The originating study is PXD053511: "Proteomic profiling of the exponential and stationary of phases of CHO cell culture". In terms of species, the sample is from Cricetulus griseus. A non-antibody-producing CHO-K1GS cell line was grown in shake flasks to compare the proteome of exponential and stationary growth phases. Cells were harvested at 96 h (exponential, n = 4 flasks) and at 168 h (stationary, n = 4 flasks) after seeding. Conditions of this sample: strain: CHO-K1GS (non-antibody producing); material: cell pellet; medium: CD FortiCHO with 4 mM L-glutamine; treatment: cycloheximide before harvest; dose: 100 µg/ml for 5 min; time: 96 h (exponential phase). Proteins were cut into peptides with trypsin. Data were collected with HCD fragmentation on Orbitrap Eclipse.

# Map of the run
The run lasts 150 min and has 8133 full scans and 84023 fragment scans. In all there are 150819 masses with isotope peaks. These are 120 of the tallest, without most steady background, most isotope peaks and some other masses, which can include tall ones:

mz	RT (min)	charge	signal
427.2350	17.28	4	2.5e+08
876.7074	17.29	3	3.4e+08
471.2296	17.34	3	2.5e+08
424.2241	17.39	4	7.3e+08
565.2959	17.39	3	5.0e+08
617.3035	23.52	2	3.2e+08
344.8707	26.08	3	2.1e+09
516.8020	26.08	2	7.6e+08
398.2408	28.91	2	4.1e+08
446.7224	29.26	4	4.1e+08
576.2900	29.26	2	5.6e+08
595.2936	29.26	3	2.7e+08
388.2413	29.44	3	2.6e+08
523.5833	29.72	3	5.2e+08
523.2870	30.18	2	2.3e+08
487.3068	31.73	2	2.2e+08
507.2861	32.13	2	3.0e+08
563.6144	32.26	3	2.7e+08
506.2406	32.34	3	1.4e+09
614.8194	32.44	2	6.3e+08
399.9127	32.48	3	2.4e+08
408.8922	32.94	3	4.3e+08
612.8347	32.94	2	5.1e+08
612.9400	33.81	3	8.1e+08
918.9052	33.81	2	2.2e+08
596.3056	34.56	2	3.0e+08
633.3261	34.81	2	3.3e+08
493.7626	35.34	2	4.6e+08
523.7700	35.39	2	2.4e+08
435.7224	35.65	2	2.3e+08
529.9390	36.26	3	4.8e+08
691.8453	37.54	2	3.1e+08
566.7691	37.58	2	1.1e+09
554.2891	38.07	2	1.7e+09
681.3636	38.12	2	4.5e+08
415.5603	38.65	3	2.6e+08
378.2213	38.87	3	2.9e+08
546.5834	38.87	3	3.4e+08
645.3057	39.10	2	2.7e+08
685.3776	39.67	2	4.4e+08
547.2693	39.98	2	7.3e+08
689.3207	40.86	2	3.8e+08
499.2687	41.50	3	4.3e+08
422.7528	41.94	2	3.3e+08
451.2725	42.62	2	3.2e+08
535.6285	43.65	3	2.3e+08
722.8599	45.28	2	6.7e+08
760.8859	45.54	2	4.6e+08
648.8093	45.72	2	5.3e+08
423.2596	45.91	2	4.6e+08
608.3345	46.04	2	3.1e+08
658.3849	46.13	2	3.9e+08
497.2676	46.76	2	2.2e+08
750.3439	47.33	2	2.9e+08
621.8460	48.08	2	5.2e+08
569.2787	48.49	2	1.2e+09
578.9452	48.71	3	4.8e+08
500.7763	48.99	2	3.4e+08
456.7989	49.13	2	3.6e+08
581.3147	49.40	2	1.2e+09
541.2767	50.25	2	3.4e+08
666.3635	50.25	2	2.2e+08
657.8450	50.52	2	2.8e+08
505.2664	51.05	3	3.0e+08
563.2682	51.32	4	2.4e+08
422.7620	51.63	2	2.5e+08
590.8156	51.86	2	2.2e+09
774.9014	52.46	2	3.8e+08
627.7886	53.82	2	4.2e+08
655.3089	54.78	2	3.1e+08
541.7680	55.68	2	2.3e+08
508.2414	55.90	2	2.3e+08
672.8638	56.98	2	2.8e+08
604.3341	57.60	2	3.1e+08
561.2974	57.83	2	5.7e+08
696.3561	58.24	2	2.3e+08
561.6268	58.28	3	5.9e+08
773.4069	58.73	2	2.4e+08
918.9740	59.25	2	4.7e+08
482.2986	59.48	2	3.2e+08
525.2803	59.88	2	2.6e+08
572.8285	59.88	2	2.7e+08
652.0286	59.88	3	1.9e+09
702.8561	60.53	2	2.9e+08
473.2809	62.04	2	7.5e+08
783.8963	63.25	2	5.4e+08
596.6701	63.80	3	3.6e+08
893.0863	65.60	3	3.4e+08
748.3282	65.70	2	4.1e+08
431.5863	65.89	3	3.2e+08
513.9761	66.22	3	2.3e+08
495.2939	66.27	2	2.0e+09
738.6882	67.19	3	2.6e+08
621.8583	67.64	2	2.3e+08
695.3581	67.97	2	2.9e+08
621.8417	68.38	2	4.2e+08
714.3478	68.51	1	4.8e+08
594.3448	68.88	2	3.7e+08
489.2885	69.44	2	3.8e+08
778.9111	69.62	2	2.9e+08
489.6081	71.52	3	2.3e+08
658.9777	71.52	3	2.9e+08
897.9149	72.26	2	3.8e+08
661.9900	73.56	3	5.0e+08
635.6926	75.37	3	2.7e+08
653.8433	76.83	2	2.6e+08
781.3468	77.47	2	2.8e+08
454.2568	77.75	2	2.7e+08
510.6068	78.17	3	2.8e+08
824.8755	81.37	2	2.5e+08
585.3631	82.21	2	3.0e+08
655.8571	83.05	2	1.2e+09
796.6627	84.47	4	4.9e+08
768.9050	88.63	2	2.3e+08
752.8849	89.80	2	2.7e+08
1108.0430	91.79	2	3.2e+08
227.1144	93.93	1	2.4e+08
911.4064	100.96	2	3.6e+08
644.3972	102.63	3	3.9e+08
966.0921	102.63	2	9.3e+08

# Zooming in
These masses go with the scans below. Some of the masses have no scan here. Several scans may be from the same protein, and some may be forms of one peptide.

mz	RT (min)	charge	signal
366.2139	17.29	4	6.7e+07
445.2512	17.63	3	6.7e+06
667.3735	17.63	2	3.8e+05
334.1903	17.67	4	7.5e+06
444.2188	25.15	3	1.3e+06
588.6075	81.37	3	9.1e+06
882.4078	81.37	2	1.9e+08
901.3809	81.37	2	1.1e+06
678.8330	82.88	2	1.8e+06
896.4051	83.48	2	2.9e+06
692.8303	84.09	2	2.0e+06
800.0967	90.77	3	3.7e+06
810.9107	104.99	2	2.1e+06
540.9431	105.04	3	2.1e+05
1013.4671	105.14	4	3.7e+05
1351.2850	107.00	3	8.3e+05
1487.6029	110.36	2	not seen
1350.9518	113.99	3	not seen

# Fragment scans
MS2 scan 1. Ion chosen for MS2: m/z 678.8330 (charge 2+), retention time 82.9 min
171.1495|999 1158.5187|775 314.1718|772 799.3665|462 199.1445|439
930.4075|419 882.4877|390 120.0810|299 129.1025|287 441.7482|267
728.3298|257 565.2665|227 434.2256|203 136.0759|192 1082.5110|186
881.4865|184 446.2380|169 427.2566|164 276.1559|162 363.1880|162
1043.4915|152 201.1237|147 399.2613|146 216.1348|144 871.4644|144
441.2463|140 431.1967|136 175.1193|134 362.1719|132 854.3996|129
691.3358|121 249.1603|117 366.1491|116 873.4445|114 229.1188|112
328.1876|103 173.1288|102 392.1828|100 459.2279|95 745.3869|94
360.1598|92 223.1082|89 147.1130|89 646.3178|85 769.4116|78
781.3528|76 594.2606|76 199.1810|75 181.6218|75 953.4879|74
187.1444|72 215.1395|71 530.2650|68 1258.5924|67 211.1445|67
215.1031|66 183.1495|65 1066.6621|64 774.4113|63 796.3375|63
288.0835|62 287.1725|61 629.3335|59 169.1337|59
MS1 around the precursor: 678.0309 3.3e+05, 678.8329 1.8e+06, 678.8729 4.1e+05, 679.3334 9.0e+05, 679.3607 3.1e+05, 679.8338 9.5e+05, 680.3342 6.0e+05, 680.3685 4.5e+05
Suggested sequence: VVDLMAYMASKE
Conf.: near certain, 99%
Peak labels: 171.1495 a2; 1158.5187 y10; 314.1718 b3; 799.3665 y7; 199.1445 b2; 930.4075 y8; 728.3298 y6; 565.2665 y5; 434.2256 y4; 136.0759 Imm-Y; 427.2566 b4; 276.1559 y2; 363.1880 y3; 1043.4915 y9; 201.1237 internal-DL-CO; 399.2613 a4; 216.1348 internal-SK; 431.1967 internal-DLMA; 366.1491 internal-MAY; 229.1188 internal-DL; 328.1876 internal-VDL; 459.2279 internal-VDLM; 360.1598 internal-DLM; 781.3528 y7-H2O; 215.1031 internal-VD; 287.1725 internal-ASK; 629.3335 b6

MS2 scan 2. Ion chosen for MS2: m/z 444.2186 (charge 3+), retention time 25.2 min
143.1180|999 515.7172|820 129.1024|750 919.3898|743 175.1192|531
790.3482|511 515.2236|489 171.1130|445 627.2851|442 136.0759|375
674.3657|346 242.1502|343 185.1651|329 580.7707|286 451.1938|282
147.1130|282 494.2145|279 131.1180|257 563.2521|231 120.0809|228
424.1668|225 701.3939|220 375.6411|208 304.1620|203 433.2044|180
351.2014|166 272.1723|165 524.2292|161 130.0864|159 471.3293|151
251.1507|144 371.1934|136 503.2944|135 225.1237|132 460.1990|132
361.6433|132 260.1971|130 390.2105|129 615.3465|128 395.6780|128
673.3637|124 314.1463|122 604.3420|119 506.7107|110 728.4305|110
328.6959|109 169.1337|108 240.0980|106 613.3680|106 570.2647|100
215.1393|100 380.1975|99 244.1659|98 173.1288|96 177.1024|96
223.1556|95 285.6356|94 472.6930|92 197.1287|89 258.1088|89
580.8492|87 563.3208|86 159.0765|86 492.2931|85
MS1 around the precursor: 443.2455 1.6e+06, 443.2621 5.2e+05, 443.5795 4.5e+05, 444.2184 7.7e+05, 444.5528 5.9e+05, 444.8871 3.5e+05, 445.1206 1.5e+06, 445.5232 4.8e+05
Suggested sequence: AVLQEYGHEER
Conf.: near certain, 99%
Peak labels: 143.1180 a2; 515.7172 y8-NH3^2+; 919.3898 y7; 175.1192 y1; 790.3482 y6; 515.2236 y8-H2O^2+; 171.1130 b2; 627.2851 y5; 136.0759 Imm-Y; 242.1502 internal-LQ; 580.7707 y9^2+; 451.1938 y7-H2O^2+; 304.1620 y2; 433.2044 y3; 524.2292 y8^2+; 371.1934 internal-LQE; 460.1990 y7^2+; 395.6780 y6^2+; 314.1463 y5^2+; 240.0980 internal-QE-H2O; 570.2647 y4; 285.6356 y4^2+; 258.1088 internal-QE

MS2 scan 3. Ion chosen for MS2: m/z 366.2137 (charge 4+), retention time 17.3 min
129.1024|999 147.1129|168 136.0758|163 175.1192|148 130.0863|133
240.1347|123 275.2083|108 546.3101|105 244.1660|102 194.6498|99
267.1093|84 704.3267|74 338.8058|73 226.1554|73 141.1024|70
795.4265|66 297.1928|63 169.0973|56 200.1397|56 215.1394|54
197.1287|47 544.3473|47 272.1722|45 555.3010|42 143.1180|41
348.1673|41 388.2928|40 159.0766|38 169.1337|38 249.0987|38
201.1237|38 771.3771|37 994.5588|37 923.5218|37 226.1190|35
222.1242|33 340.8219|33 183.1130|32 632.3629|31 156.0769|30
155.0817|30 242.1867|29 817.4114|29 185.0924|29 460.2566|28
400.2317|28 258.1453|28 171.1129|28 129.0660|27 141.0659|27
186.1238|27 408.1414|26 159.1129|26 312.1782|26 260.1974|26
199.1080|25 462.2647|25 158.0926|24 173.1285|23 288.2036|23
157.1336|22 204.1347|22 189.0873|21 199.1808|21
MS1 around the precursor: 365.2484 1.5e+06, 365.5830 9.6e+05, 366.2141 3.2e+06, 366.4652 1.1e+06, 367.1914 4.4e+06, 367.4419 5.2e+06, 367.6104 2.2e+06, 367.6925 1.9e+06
Suggested sequence: LEKPAKYEDIKK
Conf.: near certain, 99%
Peak labels: 129.1024 y1-H2O; 147.1129 y1; 136.0758 Imm-Y; 130.0863 y1-NH3; 275.2083 y2; 546.3101 y9^2+; 194.6498 y3^2+; 704.3267 internal-PAKYED; 795.4265 y6; 297.1928 internal-KPA; 215.1394 a2; 388.2928 y3; 994.5588 y8; 923.5218 y7; 632.3629 y5; 460.2566 internal-PAKY; 408.1414 internal-YED; 462.2647 y7^2+

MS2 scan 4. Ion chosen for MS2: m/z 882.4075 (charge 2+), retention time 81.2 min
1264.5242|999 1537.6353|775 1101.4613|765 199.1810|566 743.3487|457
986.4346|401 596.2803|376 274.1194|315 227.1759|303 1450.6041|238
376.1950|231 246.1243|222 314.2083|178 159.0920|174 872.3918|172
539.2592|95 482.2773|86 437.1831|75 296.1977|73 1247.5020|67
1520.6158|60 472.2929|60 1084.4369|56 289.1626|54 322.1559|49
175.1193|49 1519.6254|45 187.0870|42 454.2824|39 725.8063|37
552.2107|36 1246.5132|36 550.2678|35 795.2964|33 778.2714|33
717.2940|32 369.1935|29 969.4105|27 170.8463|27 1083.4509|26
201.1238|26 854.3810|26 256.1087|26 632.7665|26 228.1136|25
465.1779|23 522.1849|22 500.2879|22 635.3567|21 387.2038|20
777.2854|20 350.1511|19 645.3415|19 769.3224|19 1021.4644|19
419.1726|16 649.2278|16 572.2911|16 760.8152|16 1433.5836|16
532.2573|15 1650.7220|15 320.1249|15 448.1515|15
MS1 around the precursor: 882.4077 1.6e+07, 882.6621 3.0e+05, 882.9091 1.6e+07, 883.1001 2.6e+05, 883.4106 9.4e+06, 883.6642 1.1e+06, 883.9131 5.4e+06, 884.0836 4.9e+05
Suggested sequence: LISWYDNEFGYSNR
Conf.: near certain, 99%
Peak labels: 1264.5242 y10; 1537.6353 y12; 1101.4613 y9; 199.1810 a2; 743.3487 y6; 986.4346 y8; 596.2803 y5; 274.1194 internal-SW; 227.1759 b2; 1450.6041 y11; 376.1950 y3; 246.1243 internal-SW-CO; 314.2083 b3; 159.0920 Imm-W; 872.3918 y7; 539.2592 y4; 482.2773 b4-H2O; 437.1831 internal-SWY; 296.1977 b3-H2O; 1247.5020 y10-NH3; 1520.6158 y12-NH3; 472.2929 a4; 1084.4369 y9-NH3; 289.1626 y2; 322.1559 internal-WY-CO; 175.1193 y1; 1519.6254 y12-H2O; 725.8063 y11^2+; 552.2107 internal-SWYD; 1246.5132 y10-H2O; 550.2678 internal-ISWY; 717.2940 y11-NH3^2+; 369.1935 internal-ISW-H2O; 969.4105 y8-NH3; 1083.4509 y9-H2O; 201.1238 internal-IS; 854.3810 y7-H2O; 256.1087 internal-SW-H2O; 632.7665 y10^2+; 465.1779 internal-WYD; 522.1849 internal-YDNE; 500.2879 b4; 387.2038 internal-ISW; 350.1511 internal-WY; 645.3415 b5-H2O; 769.3224 y12^2+; 1021.4644 b8; 419.1726 internal-SWY-H2O; 760.8152 y12-NH3^2+; 1433.5836 y11-NH3; 1650.7220 y13

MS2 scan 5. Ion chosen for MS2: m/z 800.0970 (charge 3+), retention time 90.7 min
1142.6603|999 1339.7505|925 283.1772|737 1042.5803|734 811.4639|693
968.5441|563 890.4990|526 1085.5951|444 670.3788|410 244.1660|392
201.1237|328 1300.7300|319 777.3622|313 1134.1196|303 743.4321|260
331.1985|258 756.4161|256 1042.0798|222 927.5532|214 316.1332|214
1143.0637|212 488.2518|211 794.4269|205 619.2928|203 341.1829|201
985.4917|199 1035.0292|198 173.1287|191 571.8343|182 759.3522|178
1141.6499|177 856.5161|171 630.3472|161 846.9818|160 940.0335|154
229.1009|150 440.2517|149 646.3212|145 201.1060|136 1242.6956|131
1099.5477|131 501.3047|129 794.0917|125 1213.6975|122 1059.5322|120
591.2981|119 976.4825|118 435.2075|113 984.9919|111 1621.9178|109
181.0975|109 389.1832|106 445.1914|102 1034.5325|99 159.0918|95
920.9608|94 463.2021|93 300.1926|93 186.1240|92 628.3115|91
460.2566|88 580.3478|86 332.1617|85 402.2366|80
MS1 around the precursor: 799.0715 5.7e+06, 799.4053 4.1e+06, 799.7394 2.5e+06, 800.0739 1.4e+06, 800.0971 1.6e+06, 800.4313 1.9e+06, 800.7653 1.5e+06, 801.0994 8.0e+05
Suggested sequence: MPSFGVSAPGKPTVDALLEVASPK
Conf.: likely, 75%
Peak labels: 1339.7505 y13; 283.1772 internal-PGK; 1042.5803 y10; 811.4639 y16^2+; 968.5441 y20^2+; 890.4990 y18^2+; 1085.5951 y22^2+; 670.3788 y13^2+; 244.1660 y2; 201.1237 internal-TV; 777.3622 b8; 1134.1196 y23^2+; 743.4321 y7; 331.1985 y3; 756.4161 y23^3+; 1042.0798 y21^2+; 927.5532 y9; 316.1332 b3; 488.2518 internal-PSFGV; 794.4269 p-NH3^3+; 619.2928 b6; 173.1287 internal-TV-CO; 759.3522 b8-H2O; 1141.6499 y11; 856.5161 y8; 630.3472 y6; 846.9818 y17^2+; 940.0335 y19^2+; 229.1009 b2; 201.1060 a2; 1242.6956 y12; 501.3047 y5; 794.0917 p-H2O^3+; 1059.5322 b11; 591.2981 a6; 435.2075 a4; 1621.9178 y16; 389.1832 internal-PSFG; 445.1914 b4-H2O; 463.2021 b4; 186.1240 internal-GK; 580.3478 internal-PGKPTV; 332.1617 internal-PSF; 402.2366 y4

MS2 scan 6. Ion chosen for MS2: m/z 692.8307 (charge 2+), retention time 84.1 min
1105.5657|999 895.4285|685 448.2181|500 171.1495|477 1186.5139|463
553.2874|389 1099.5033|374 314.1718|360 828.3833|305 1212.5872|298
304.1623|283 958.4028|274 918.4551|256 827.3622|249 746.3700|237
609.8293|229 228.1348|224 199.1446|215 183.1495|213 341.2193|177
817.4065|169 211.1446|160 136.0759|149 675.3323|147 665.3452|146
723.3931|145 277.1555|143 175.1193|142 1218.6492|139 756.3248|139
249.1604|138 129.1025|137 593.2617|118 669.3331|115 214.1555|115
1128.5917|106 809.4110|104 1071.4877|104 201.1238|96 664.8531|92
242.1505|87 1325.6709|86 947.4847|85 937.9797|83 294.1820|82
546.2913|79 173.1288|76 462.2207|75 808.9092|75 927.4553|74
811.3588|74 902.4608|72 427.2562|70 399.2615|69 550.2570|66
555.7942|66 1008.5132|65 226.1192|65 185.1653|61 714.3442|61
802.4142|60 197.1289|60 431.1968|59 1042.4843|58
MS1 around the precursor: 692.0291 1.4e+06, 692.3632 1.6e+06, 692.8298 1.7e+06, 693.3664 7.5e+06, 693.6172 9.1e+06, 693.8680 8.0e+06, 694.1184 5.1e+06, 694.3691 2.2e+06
Compared with scan 1, the neutral mass is about 28.00 Da heavier. Recurring here: that scan's b2, b3 and b4. Shifted by that mass: scan 1's y4 to 462.2207, y5 to 593.2617, y6 to 756.3248, y7 to 827.3622, y8 to 958.4028.
Suggested sequence: VVDLMAYMAS[Formyl]KE
Conf.: very likely, 85%
Peak labels: 171.1495 a2; 1186.5139 y10; 314.1718 b3; 958.4028 y8; 827.3622 y7; 199.1446 b2; 136.0759 Imm-Y; 756.3248 y6; 593.2617 y5; 1071.4877 y9; 462.2207 y4; 427.2562 b4; 399.2615 a4; 431.1968 internal-DLMA

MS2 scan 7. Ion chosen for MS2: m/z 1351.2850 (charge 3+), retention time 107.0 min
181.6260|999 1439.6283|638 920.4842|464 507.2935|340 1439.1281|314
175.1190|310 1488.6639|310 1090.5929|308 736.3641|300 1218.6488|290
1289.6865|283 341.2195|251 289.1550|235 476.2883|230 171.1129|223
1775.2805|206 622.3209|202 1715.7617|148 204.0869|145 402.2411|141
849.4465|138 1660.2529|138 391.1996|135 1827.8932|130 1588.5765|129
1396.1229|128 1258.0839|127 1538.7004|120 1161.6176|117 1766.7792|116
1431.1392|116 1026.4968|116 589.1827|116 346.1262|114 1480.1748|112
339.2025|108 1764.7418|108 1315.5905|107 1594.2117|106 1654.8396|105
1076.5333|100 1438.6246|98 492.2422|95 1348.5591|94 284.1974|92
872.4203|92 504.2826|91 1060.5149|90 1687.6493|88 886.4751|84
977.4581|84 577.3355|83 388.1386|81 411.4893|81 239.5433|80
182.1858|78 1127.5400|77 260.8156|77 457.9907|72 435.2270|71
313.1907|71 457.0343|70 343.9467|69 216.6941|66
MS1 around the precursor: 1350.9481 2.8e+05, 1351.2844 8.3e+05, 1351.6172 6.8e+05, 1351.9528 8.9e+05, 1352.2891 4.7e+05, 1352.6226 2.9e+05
Suggested sequence: GILGYTEDQVVSC[Carbamidomethyl]DFN[Deamidated]SDSHSSTFDAGAGIALNDNFVK
Conf.: long shot, 25%
Not ruled out: GILGYTEDQVVSC[Carbamidomethyl]DFNSDSHSSTFDAGAGIALNDNFVK with an M+1 precursor (long shot, 10%)
Either deamidation, or the instrument picked a heavier isotope.
Peak labels for the first candidate: 1439.6283 y27^2+ isotope; 920.4842 y8; 507.2935 y4; 1439.1281 y27^2+; 1488.6639 y28^2+; 1090.5929 y10; 736.3641 y6; 1218.6488 y12; 1289.6865 y13; 341.2195 b4; 476.2883 a5; 171.1129 b2; 622.3209 y5; 1715.7617 b33^2+; 849.4465 y7; 1258.0839 y24^2+; 1161.6176 y11; 346.1262 internal-TED; 1764.7418 b34-NH3^2+; 1315.5905 y25^2+; 1076.5333 b10; 284.1974 b3; 504.2826 b5; 977.4581 b9; 435.2270 internal-LGYT

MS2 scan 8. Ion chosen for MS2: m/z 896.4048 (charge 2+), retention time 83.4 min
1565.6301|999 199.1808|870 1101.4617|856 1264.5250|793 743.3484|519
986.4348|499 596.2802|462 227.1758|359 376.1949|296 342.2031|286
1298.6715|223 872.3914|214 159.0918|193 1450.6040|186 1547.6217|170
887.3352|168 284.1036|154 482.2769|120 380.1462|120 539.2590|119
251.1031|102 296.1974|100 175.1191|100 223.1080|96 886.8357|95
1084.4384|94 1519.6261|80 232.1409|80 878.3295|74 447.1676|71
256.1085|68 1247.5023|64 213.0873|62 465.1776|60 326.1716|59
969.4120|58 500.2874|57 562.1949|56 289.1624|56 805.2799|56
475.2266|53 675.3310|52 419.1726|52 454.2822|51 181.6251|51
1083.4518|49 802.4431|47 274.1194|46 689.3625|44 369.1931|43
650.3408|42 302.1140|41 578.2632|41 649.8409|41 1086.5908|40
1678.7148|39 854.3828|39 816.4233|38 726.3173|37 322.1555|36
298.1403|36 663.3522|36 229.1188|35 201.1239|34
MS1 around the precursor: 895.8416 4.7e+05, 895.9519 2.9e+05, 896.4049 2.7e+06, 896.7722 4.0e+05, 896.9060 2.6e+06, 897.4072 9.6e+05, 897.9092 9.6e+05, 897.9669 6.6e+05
Against scan 4, this peptide measures about 27.99 Da heavier. Shared peaks include that scan's y4, y5, y6, y7, y8, y9, y10 and y11. Moved by the same mass: scan 4's b3 to 342.2031, y12 to 1565.6301, y13 to 1678.7148.
Suggested sequence: LIS[Formyl]WYDNEFGYSNR
Conf.: very likely, 90%
Peak labels: 1565.6301 y12; 199.1808 a2; 1101.4617 y9; 1264.5250 y10; 743.3484 y6; 986.4348 y8; 596.2802 y5; 227.1758 b2; 376.1949 y3; 342.2031 b3; 872.3914 y7; 159.0918 Imm-W; 1450.6040 y11; 1547.6217 y12-H2O; 284.1036 internal-S[Formyl]W-H2O; 539.2590 y4; 251.1031 internal-YS; 175.1191 y1; 223.1080 internal-YS-CO; 1084.4384 y9-NH3; 447.1676 internal-S[Formyl]WY-H2O; 1247.5023 y10-NH3; 465.1776 internal-S[Formyl]WY; 969.4120 y8-NH3; 289.1624 y2; 1083.4518 y9-H2O; 274.1194 internal-S[Formyl]W-CO; 302.1140 internal-S[Formyl]W; 578.2632 y5-H2O; 1678.7148 y13; 854.3828 y7-H2O; 726.3173 y6-NH3; 229.1188 internal-IS[Formyl]; 201.1239 internal-IS[Formyl]-CO

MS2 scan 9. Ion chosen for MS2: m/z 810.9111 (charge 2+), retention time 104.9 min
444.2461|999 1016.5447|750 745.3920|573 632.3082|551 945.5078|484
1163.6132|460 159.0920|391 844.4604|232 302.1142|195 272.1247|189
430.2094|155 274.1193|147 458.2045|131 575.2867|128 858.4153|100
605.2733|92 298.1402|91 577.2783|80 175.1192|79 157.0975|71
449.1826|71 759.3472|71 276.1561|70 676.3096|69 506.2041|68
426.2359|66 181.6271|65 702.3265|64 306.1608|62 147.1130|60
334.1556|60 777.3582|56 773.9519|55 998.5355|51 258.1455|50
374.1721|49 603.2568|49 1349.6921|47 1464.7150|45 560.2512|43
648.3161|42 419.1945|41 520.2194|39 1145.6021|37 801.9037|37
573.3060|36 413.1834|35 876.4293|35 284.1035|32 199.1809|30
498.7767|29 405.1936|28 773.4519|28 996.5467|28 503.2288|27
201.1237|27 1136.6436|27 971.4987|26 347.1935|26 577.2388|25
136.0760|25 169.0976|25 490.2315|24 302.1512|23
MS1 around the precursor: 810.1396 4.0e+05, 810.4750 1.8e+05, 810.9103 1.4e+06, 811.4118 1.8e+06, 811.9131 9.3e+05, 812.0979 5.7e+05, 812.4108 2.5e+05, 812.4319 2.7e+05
Suggested sequence: GVDWFATVIGMPAEK
Conf.: near certain, 99%
Peak labels: 444.2461 y4; 1016.5447 y10; 745.3920 y7; 632.3082 y6; 945.5078 y9; 1163.6132 y11; 159.0920 Imm-W; 844.4604 y8; 302.1142 internal-DW; 272.1247 b3; 430.2094 a4; 274.1193 internal-DW-CO; 458.2045 b4; 575.2867 y5; 858.4153 b8-H2O; 605.2733 b5; 298.1402 internal-PAE; 577.2783 a5; 157.0975 b2; 449.1826 internal-DWF; 759.3472 b7-H2O; 276.1561 y2; 676.3096 b6; 426.2359 y4-H2O; 306.1608 internal-WF-CO; 147.1130 y1; 334.1556 internal-WF; 777.3582 b7; 998.5355 y10-H2O; 258.1455 y2-H2O; 1349.6921 y12; 1464.7150 y13; 648.3161 a6; 520.2194 internal-DWFA; 1145.6021 y11-H2O; 801.9037 p-H2O^2+; 573.3060 y11-H2O^2+; 876.4293 b8; 405.1936 internal-WFA; 201.1237 internal-TV; 971.4987 b9-H2O; 347.1935 y3; 169.0976 internal-PA; 302.1512 internal-IGM

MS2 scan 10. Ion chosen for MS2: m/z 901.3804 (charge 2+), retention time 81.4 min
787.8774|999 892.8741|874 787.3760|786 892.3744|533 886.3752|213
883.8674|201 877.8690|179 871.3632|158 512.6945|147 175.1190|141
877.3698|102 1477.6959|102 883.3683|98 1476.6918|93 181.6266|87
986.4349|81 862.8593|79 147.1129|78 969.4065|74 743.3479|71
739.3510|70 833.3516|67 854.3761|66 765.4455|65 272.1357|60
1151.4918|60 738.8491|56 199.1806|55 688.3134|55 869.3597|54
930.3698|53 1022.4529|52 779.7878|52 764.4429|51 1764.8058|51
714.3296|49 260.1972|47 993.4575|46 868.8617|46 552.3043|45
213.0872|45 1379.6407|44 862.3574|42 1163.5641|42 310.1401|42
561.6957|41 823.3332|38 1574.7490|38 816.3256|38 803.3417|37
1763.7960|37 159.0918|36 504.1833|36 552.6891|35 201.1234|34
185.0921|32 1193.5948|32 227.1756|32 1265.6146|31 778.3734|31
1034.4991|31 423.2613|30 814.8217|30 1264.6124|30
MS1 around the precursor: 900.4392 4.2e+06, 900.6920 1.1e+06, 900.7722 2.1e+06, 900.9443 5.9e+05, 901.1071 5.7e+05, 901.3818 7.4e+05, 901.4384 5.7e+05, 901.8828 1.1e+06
Suggested sequence: LISWYDNEFGYSNR plus a calcium ion in place of two protons (+37.947 Da), site not determined
Conf.: long shot, 35%
Peak labels: 892.8741 p-NH3^2+; 892.3744 p-H2O^2+; 175.1190 y1; 986.4349 y8; 969.4065 y8-NH3; 743.3479 y6; 854.3761 y7-H2O; 272.1357 y2-NH3; 199.1806 a2; 930.3698 b7; 779.7878 y12-NH3^2+; 561.6957 y9-NH3^2+; 816.3256 b6; 159.0918 Imm-W; 227.1756 b2

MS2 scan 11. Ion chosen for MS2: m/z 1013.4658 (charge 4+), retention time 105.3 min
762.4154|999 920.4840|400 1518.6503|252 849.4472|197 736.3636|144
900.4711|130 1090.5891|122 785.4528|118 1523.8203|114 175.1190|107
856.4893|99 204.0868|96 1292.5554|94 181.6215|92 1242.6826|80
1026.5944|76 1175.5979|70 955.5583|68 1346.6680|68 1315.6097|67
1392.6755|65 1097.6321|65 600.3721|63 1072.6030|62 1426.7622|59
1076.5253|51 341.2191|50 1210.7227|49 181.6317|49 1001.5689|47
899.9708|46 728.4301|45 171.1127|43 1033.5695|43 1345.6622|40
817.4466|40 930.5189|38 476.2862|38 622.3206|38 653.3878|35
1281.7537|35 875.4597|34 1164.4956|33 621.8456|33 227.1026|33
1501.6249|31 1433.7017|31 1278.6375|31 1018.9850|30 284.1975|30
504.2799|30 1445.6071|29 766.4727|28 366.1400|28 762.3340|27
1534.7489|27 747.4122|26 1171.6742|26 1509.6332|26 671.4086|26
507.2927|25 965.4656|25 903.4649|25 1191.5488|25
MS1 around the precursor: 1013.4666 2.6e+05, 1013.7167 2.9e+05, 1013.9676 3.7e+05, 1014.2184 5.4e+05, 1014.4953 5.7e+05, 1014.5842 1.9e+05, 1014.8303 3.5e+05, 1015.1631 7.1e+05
Suggested sequence: GILGYTEDQVVSC[Carbamidomethyl]DFNSDSHSSTFDAGAGIALNDNFVK
Conf.: very likely, 90%
Peak labels: 920.4840 y8; 849.4472 y7; 736.3636 y6; 1090.5891 y10; 1175.5979 b11; 1076.5253 b10; 341.2191 b4; 171.1127 b2; 1033.5695 y9; 476.2862 a5; 622.3206 y5; 284.1975 b3; 504.2799 b5; 1445.6071 b27^2+; 1534.7489 y15-NH3; 1509.6332 b29^2+; 507.2927 y4; 903.4649 y8-NH3
Probably co-isolated: LVQIEYALAAVAGGAPSVGIK [z=2] - 600.3721 y6; 671.4086 y7; 728.4301 y8; 785.4528 y9; 817.4466 b7; 856.4893 y10; 955.5583 y11; 1001.5689 b9; 1026.5944 y12; 1072.6030 b10; 1097.6321 y13; 1171.6742 b11; 1210.7227 y14; 1281.7537 y15

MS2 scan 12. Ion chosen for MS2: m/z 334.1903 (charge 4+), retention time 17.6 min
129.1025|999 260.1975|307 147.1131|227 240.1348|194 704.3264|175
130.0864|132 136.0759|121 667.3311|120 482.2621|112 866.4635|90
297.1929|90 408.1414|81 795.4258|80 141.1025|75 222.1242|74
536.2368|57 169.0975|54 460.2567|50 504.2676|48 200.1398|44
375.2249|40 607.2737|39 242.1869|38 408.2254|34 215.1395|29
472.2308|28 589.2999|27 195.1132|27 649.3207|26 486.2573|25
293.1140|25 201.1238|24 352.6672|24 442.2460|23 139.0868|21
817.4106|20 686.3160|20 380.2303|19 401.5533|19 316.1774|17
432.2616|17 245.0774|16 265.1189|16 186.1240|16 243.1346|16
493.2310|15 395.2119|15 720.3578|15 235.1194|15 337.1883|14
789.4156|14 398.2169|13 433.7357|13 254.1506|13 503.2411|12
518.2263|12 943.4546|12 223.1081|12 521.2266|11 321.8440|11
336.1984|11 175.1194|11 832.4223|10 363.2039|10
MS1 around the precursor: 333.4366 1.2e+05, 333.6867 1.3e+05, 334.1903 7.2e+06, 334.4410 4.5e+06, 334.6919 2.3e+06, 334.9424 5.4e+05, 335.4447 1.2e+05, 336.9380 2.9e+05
Against scan 3, the neutral mass is about 128.09 Da lighter. The peaks in common include scan 3's y1. Shifted by that mass, divided by the ion's charge: scan 3's y3 to 260.1975 (y2 here), y5 to 504.2676 (y4 here), y6 to 667.3311 (y5 here), y7 to 795.4258 (y6 here), y7^2+ to 398.2169 (y6^2+ here).
Suggested sequence: LEKPAKYEDIK
Conf.: near certain, 99%
Peak labels: 129.1025 y1-H2O; 260.1975 y2; 147.1131 y1; 704.3264 internal-PAKYED; 130.0864 y1-NH3; 136.0759 Imm-Y; 667.3311 y5; 482.2621 y8^2+; 866.4635 y7; 297.1929 internal-KPA; 408.1414 internal-YED; 795.4258 y6; 536.2368 internal-KYED; 460.2567 internal-PAKY; 504.2676 y4; 375.2249 y3; 242.1869 y2-H2O; 215.1395 a2; 589.2999 internal-PAKYE; 649.3207 y5-H2O; 486.2573 y4-H2O; 243.1346 b2; 398.2169 y6^2+; 433.7357 y7^2+; 521.2266 internal-YEDI; 321.8440 y8^3+; 363.2039 internal-AKY

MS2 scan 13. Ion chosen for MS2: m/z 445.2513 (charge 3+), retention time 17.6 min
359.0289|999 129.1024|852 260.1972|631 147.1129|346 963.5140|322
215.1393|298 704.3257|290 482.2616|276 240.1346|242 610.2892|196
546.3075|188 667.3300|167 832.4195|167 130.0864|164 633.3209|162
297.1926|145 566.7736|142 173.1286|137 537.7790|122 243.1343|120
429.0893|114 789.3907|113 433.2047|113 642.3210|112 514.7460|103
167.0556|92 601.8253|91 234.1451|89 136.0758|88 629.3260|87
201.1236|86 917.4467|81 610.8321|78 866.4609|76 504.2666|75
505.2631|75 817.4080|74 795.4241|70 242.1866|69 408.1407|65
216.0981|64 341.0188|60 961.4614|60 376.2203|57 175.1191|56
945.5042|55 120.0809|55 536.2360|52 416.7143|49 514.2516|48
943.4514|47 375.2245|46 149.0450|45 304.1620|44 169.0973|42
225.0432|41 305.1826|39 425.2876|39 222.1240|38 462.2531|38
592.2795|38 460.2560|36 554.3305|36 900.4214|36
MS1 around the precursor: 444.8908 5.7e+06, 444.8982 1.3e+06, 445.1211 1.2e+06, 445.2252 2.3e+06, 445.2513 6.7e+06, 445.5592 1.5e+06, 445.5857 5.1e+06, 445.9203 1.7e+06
Same neutral mass as scan 12, at another charge and at about the same time. Shared peaks include scan 12's y1, y2, y3, y4, y5, y6, y7 and y8^2+.
Suggested sequence: LEKPAKYEDIK
Conf.: near certain, 99%
Peak labels: 129.1024 y1-H2O; 260.1972 y2; 147.1129 y1; 963.5140 y8; 215.1393 a2; 704.3257 internal-PAKYED; 482.2616 y8^2+; 546.3075 y9^2+; 667.3300 y5; 130.0864 y1-NH3; 297.1926 internal-KPA; 537.7790 b9^2+; 243.1343 b2; 601.8253 y10-H2O^2+; 136.0758 Imm-Y; 610.8321 y10^2+; 866.4609 y7; 504.2666 y4; 795.4241 y6; 242.1866 y2-H2O; 408.1407 internal-YED; 945.5042 y8-H2O; 536.2360 internal-KYED; 375.2245 y3; 425.2876 internal-KPAK; 460.2560 internal-PAKY
Probably co-isolated: LSSQQFHEAASK [z=3] - 201.1236 b2; 234.1451 y2; 305.1826 y3; 376.2203 y4; 505.2631 y5; 642.3210 y6; 789.3907 y7; 917.4467 y8

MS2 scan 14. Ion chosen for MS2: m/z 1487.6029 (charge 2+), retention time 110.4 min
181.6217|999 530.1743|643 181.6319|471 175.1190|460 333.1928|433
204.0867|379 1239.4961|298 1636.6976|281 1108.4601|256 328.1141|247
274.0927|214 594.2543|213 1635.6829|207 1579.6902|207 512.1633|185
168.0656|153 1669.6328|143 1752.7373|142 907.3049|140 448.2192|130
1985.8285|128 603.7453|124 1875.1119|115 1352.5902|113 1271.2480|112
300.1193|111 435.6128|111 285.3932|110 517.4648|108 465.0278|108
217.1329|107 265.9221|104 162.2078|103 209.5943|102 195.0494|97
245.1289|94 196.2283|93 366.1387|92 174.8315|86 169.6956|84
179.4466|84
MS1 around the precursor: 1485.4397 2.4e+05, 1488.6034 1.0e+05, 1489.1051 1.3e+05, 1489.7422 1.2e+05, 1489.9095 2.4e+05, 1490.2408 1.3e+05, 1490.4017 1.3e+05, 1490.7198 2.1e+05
Suggested sequence: DPDINPC[Carbamidomethyl]LSESDASTRC[Carbamidomethyl]MDENNYDR
Conf.: toss-up, 60%
Peak labels: 175.1190 y1; 328.1141 b3; 300.1193 a3

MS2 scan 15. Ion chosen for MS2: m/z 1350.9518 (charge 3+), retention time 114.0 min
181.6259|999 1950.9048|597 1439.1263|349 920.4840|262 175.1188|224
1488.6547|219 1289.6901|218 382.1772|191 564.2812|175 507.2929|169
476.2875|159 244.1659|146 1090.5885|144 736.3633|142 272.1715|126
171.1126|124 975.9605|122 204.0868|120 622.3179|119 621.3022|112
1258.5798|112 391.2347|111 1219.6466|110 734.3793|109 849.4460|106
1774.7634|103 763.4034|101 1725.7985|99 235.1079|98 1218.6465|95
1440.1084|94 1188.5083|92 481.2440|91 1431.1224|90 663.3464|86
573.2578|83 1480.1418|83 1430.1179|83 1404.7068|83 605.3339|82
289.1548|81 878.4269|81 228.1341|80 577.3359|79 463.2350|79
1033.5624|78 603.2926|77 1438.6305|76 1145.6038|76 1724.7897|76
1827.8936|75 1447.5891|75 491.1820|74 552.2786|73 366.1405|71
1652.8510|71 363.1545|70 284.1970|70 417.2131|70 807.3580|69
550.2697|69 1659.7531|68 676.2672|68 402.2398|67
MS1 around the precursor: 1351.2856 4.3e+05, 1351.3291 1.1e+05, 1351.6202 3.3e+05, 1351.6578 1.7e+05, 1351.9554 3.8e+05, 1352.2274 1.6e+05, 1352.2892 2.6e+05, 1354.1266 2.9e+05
The same neutral mass as scan 11, at another charge, but 9 min later. The peaks in common include that scan's b3, y4, y5, y6, y7, y8, y9 and y10.
Suggested sequence: GILGYTEDQVVSC[Carbamidomethyl]DFNSDSHSSTFDAGAGIALNDNFVK
Conf.: very likely, 90%
Peak labels: 920.4840 y8; 1289.6901 y13; 507.2929 y4; 1090.5885 y10; 736.3633 y6; 171.1126 b2; 622.3179 y5; 1219.6466 y12 isotope; 734.3793 b7; 849.4460 y7; 1218.6465 y12; 1430.1179 y27-NH3^2+; 1404.7068 y14; 605.3339 b6; 577.3359 a6; 1033.5624 y9; 1438.6305 y27^2+; 1652.8510 y16; 284.1970 b3

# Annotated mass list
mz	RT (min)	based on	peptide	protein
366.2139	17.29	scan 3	LEKPAKYEDIKK	GAPDH
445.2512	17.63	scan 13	LEKPAKYEDIK	GAPDH
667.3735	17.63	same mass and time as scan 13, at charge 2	LEKPAKYEDIK	GAPDH
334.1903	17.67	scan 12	LEKPAKYEDIK	GAPDH
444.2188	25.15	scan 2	AVLQEYGHEER	E3 ubiquitin-protein ligase TRIM32 (A0A061IJ51)
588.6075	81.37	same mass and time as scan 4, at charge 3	LISWYDNEFGYSNR	GAPDH
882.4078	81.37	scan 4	LISWYDNEFGYSNR	GAPDH
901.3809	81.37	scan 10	LISWYDNEFGYSNR + a calcium ion in place of two protons (+37.947 Da) (site open) (only a guess)	GAPDH, if the peptide is right
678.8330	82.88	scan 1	VVDLMAYMASKE	GAPDH
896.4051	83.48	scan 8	LIS[Formyl]WYDNEFGYSNR	GAPDH
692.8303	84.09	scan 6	VVDLMAYMAS[Formyl]KE	GAPDH
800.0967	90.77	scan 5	MPSFGVSAPGKPTVDALLEVASPK (uncertain)	-
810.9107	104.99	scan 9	GVDWFATVIGMPAEK	Mfsd10
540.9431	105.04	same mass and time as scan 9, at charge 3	GVDWFATVIGMPAEK	Mfsd10
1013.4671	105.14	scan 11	GILGYTEDQVVSC[Carbamidomethyl]DFNSDSHSSTFDAGAGIALNDNFVK	GAPDH
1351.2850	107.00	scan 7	GILGYTEDQVVSC[Carbamidomethyl]DFN[Deamidated]SDSHSSTFDAGAGIALNDNFVK (only a guess)	GAPDH, if the peptide is right
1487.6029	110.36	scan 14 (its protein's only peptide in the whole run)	DPDINPC[Carbamidomethyl]LSESDASTRC[Carbamidomethyl]MDENNYDR (uncertain)	Chchd7, if the peptide is right (rests on one peptide)
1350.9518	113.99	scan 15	GILGYTEDQVVSC[Carbamidomethyl]DFNSDSHSSTFDAGAGIALNDNFVK	GAPDH

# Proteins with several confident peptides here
- Scans 1, 3, 4, 6, 8, 11, 12, 13 and 15: 5 peptides of Glyceraldehyde-3-phosphate dehydrogenase (GAPDH, P17244). These scans cover residues 247-258 and 270-333 of its 333 residues. Scans 7 and 10 may belong here too.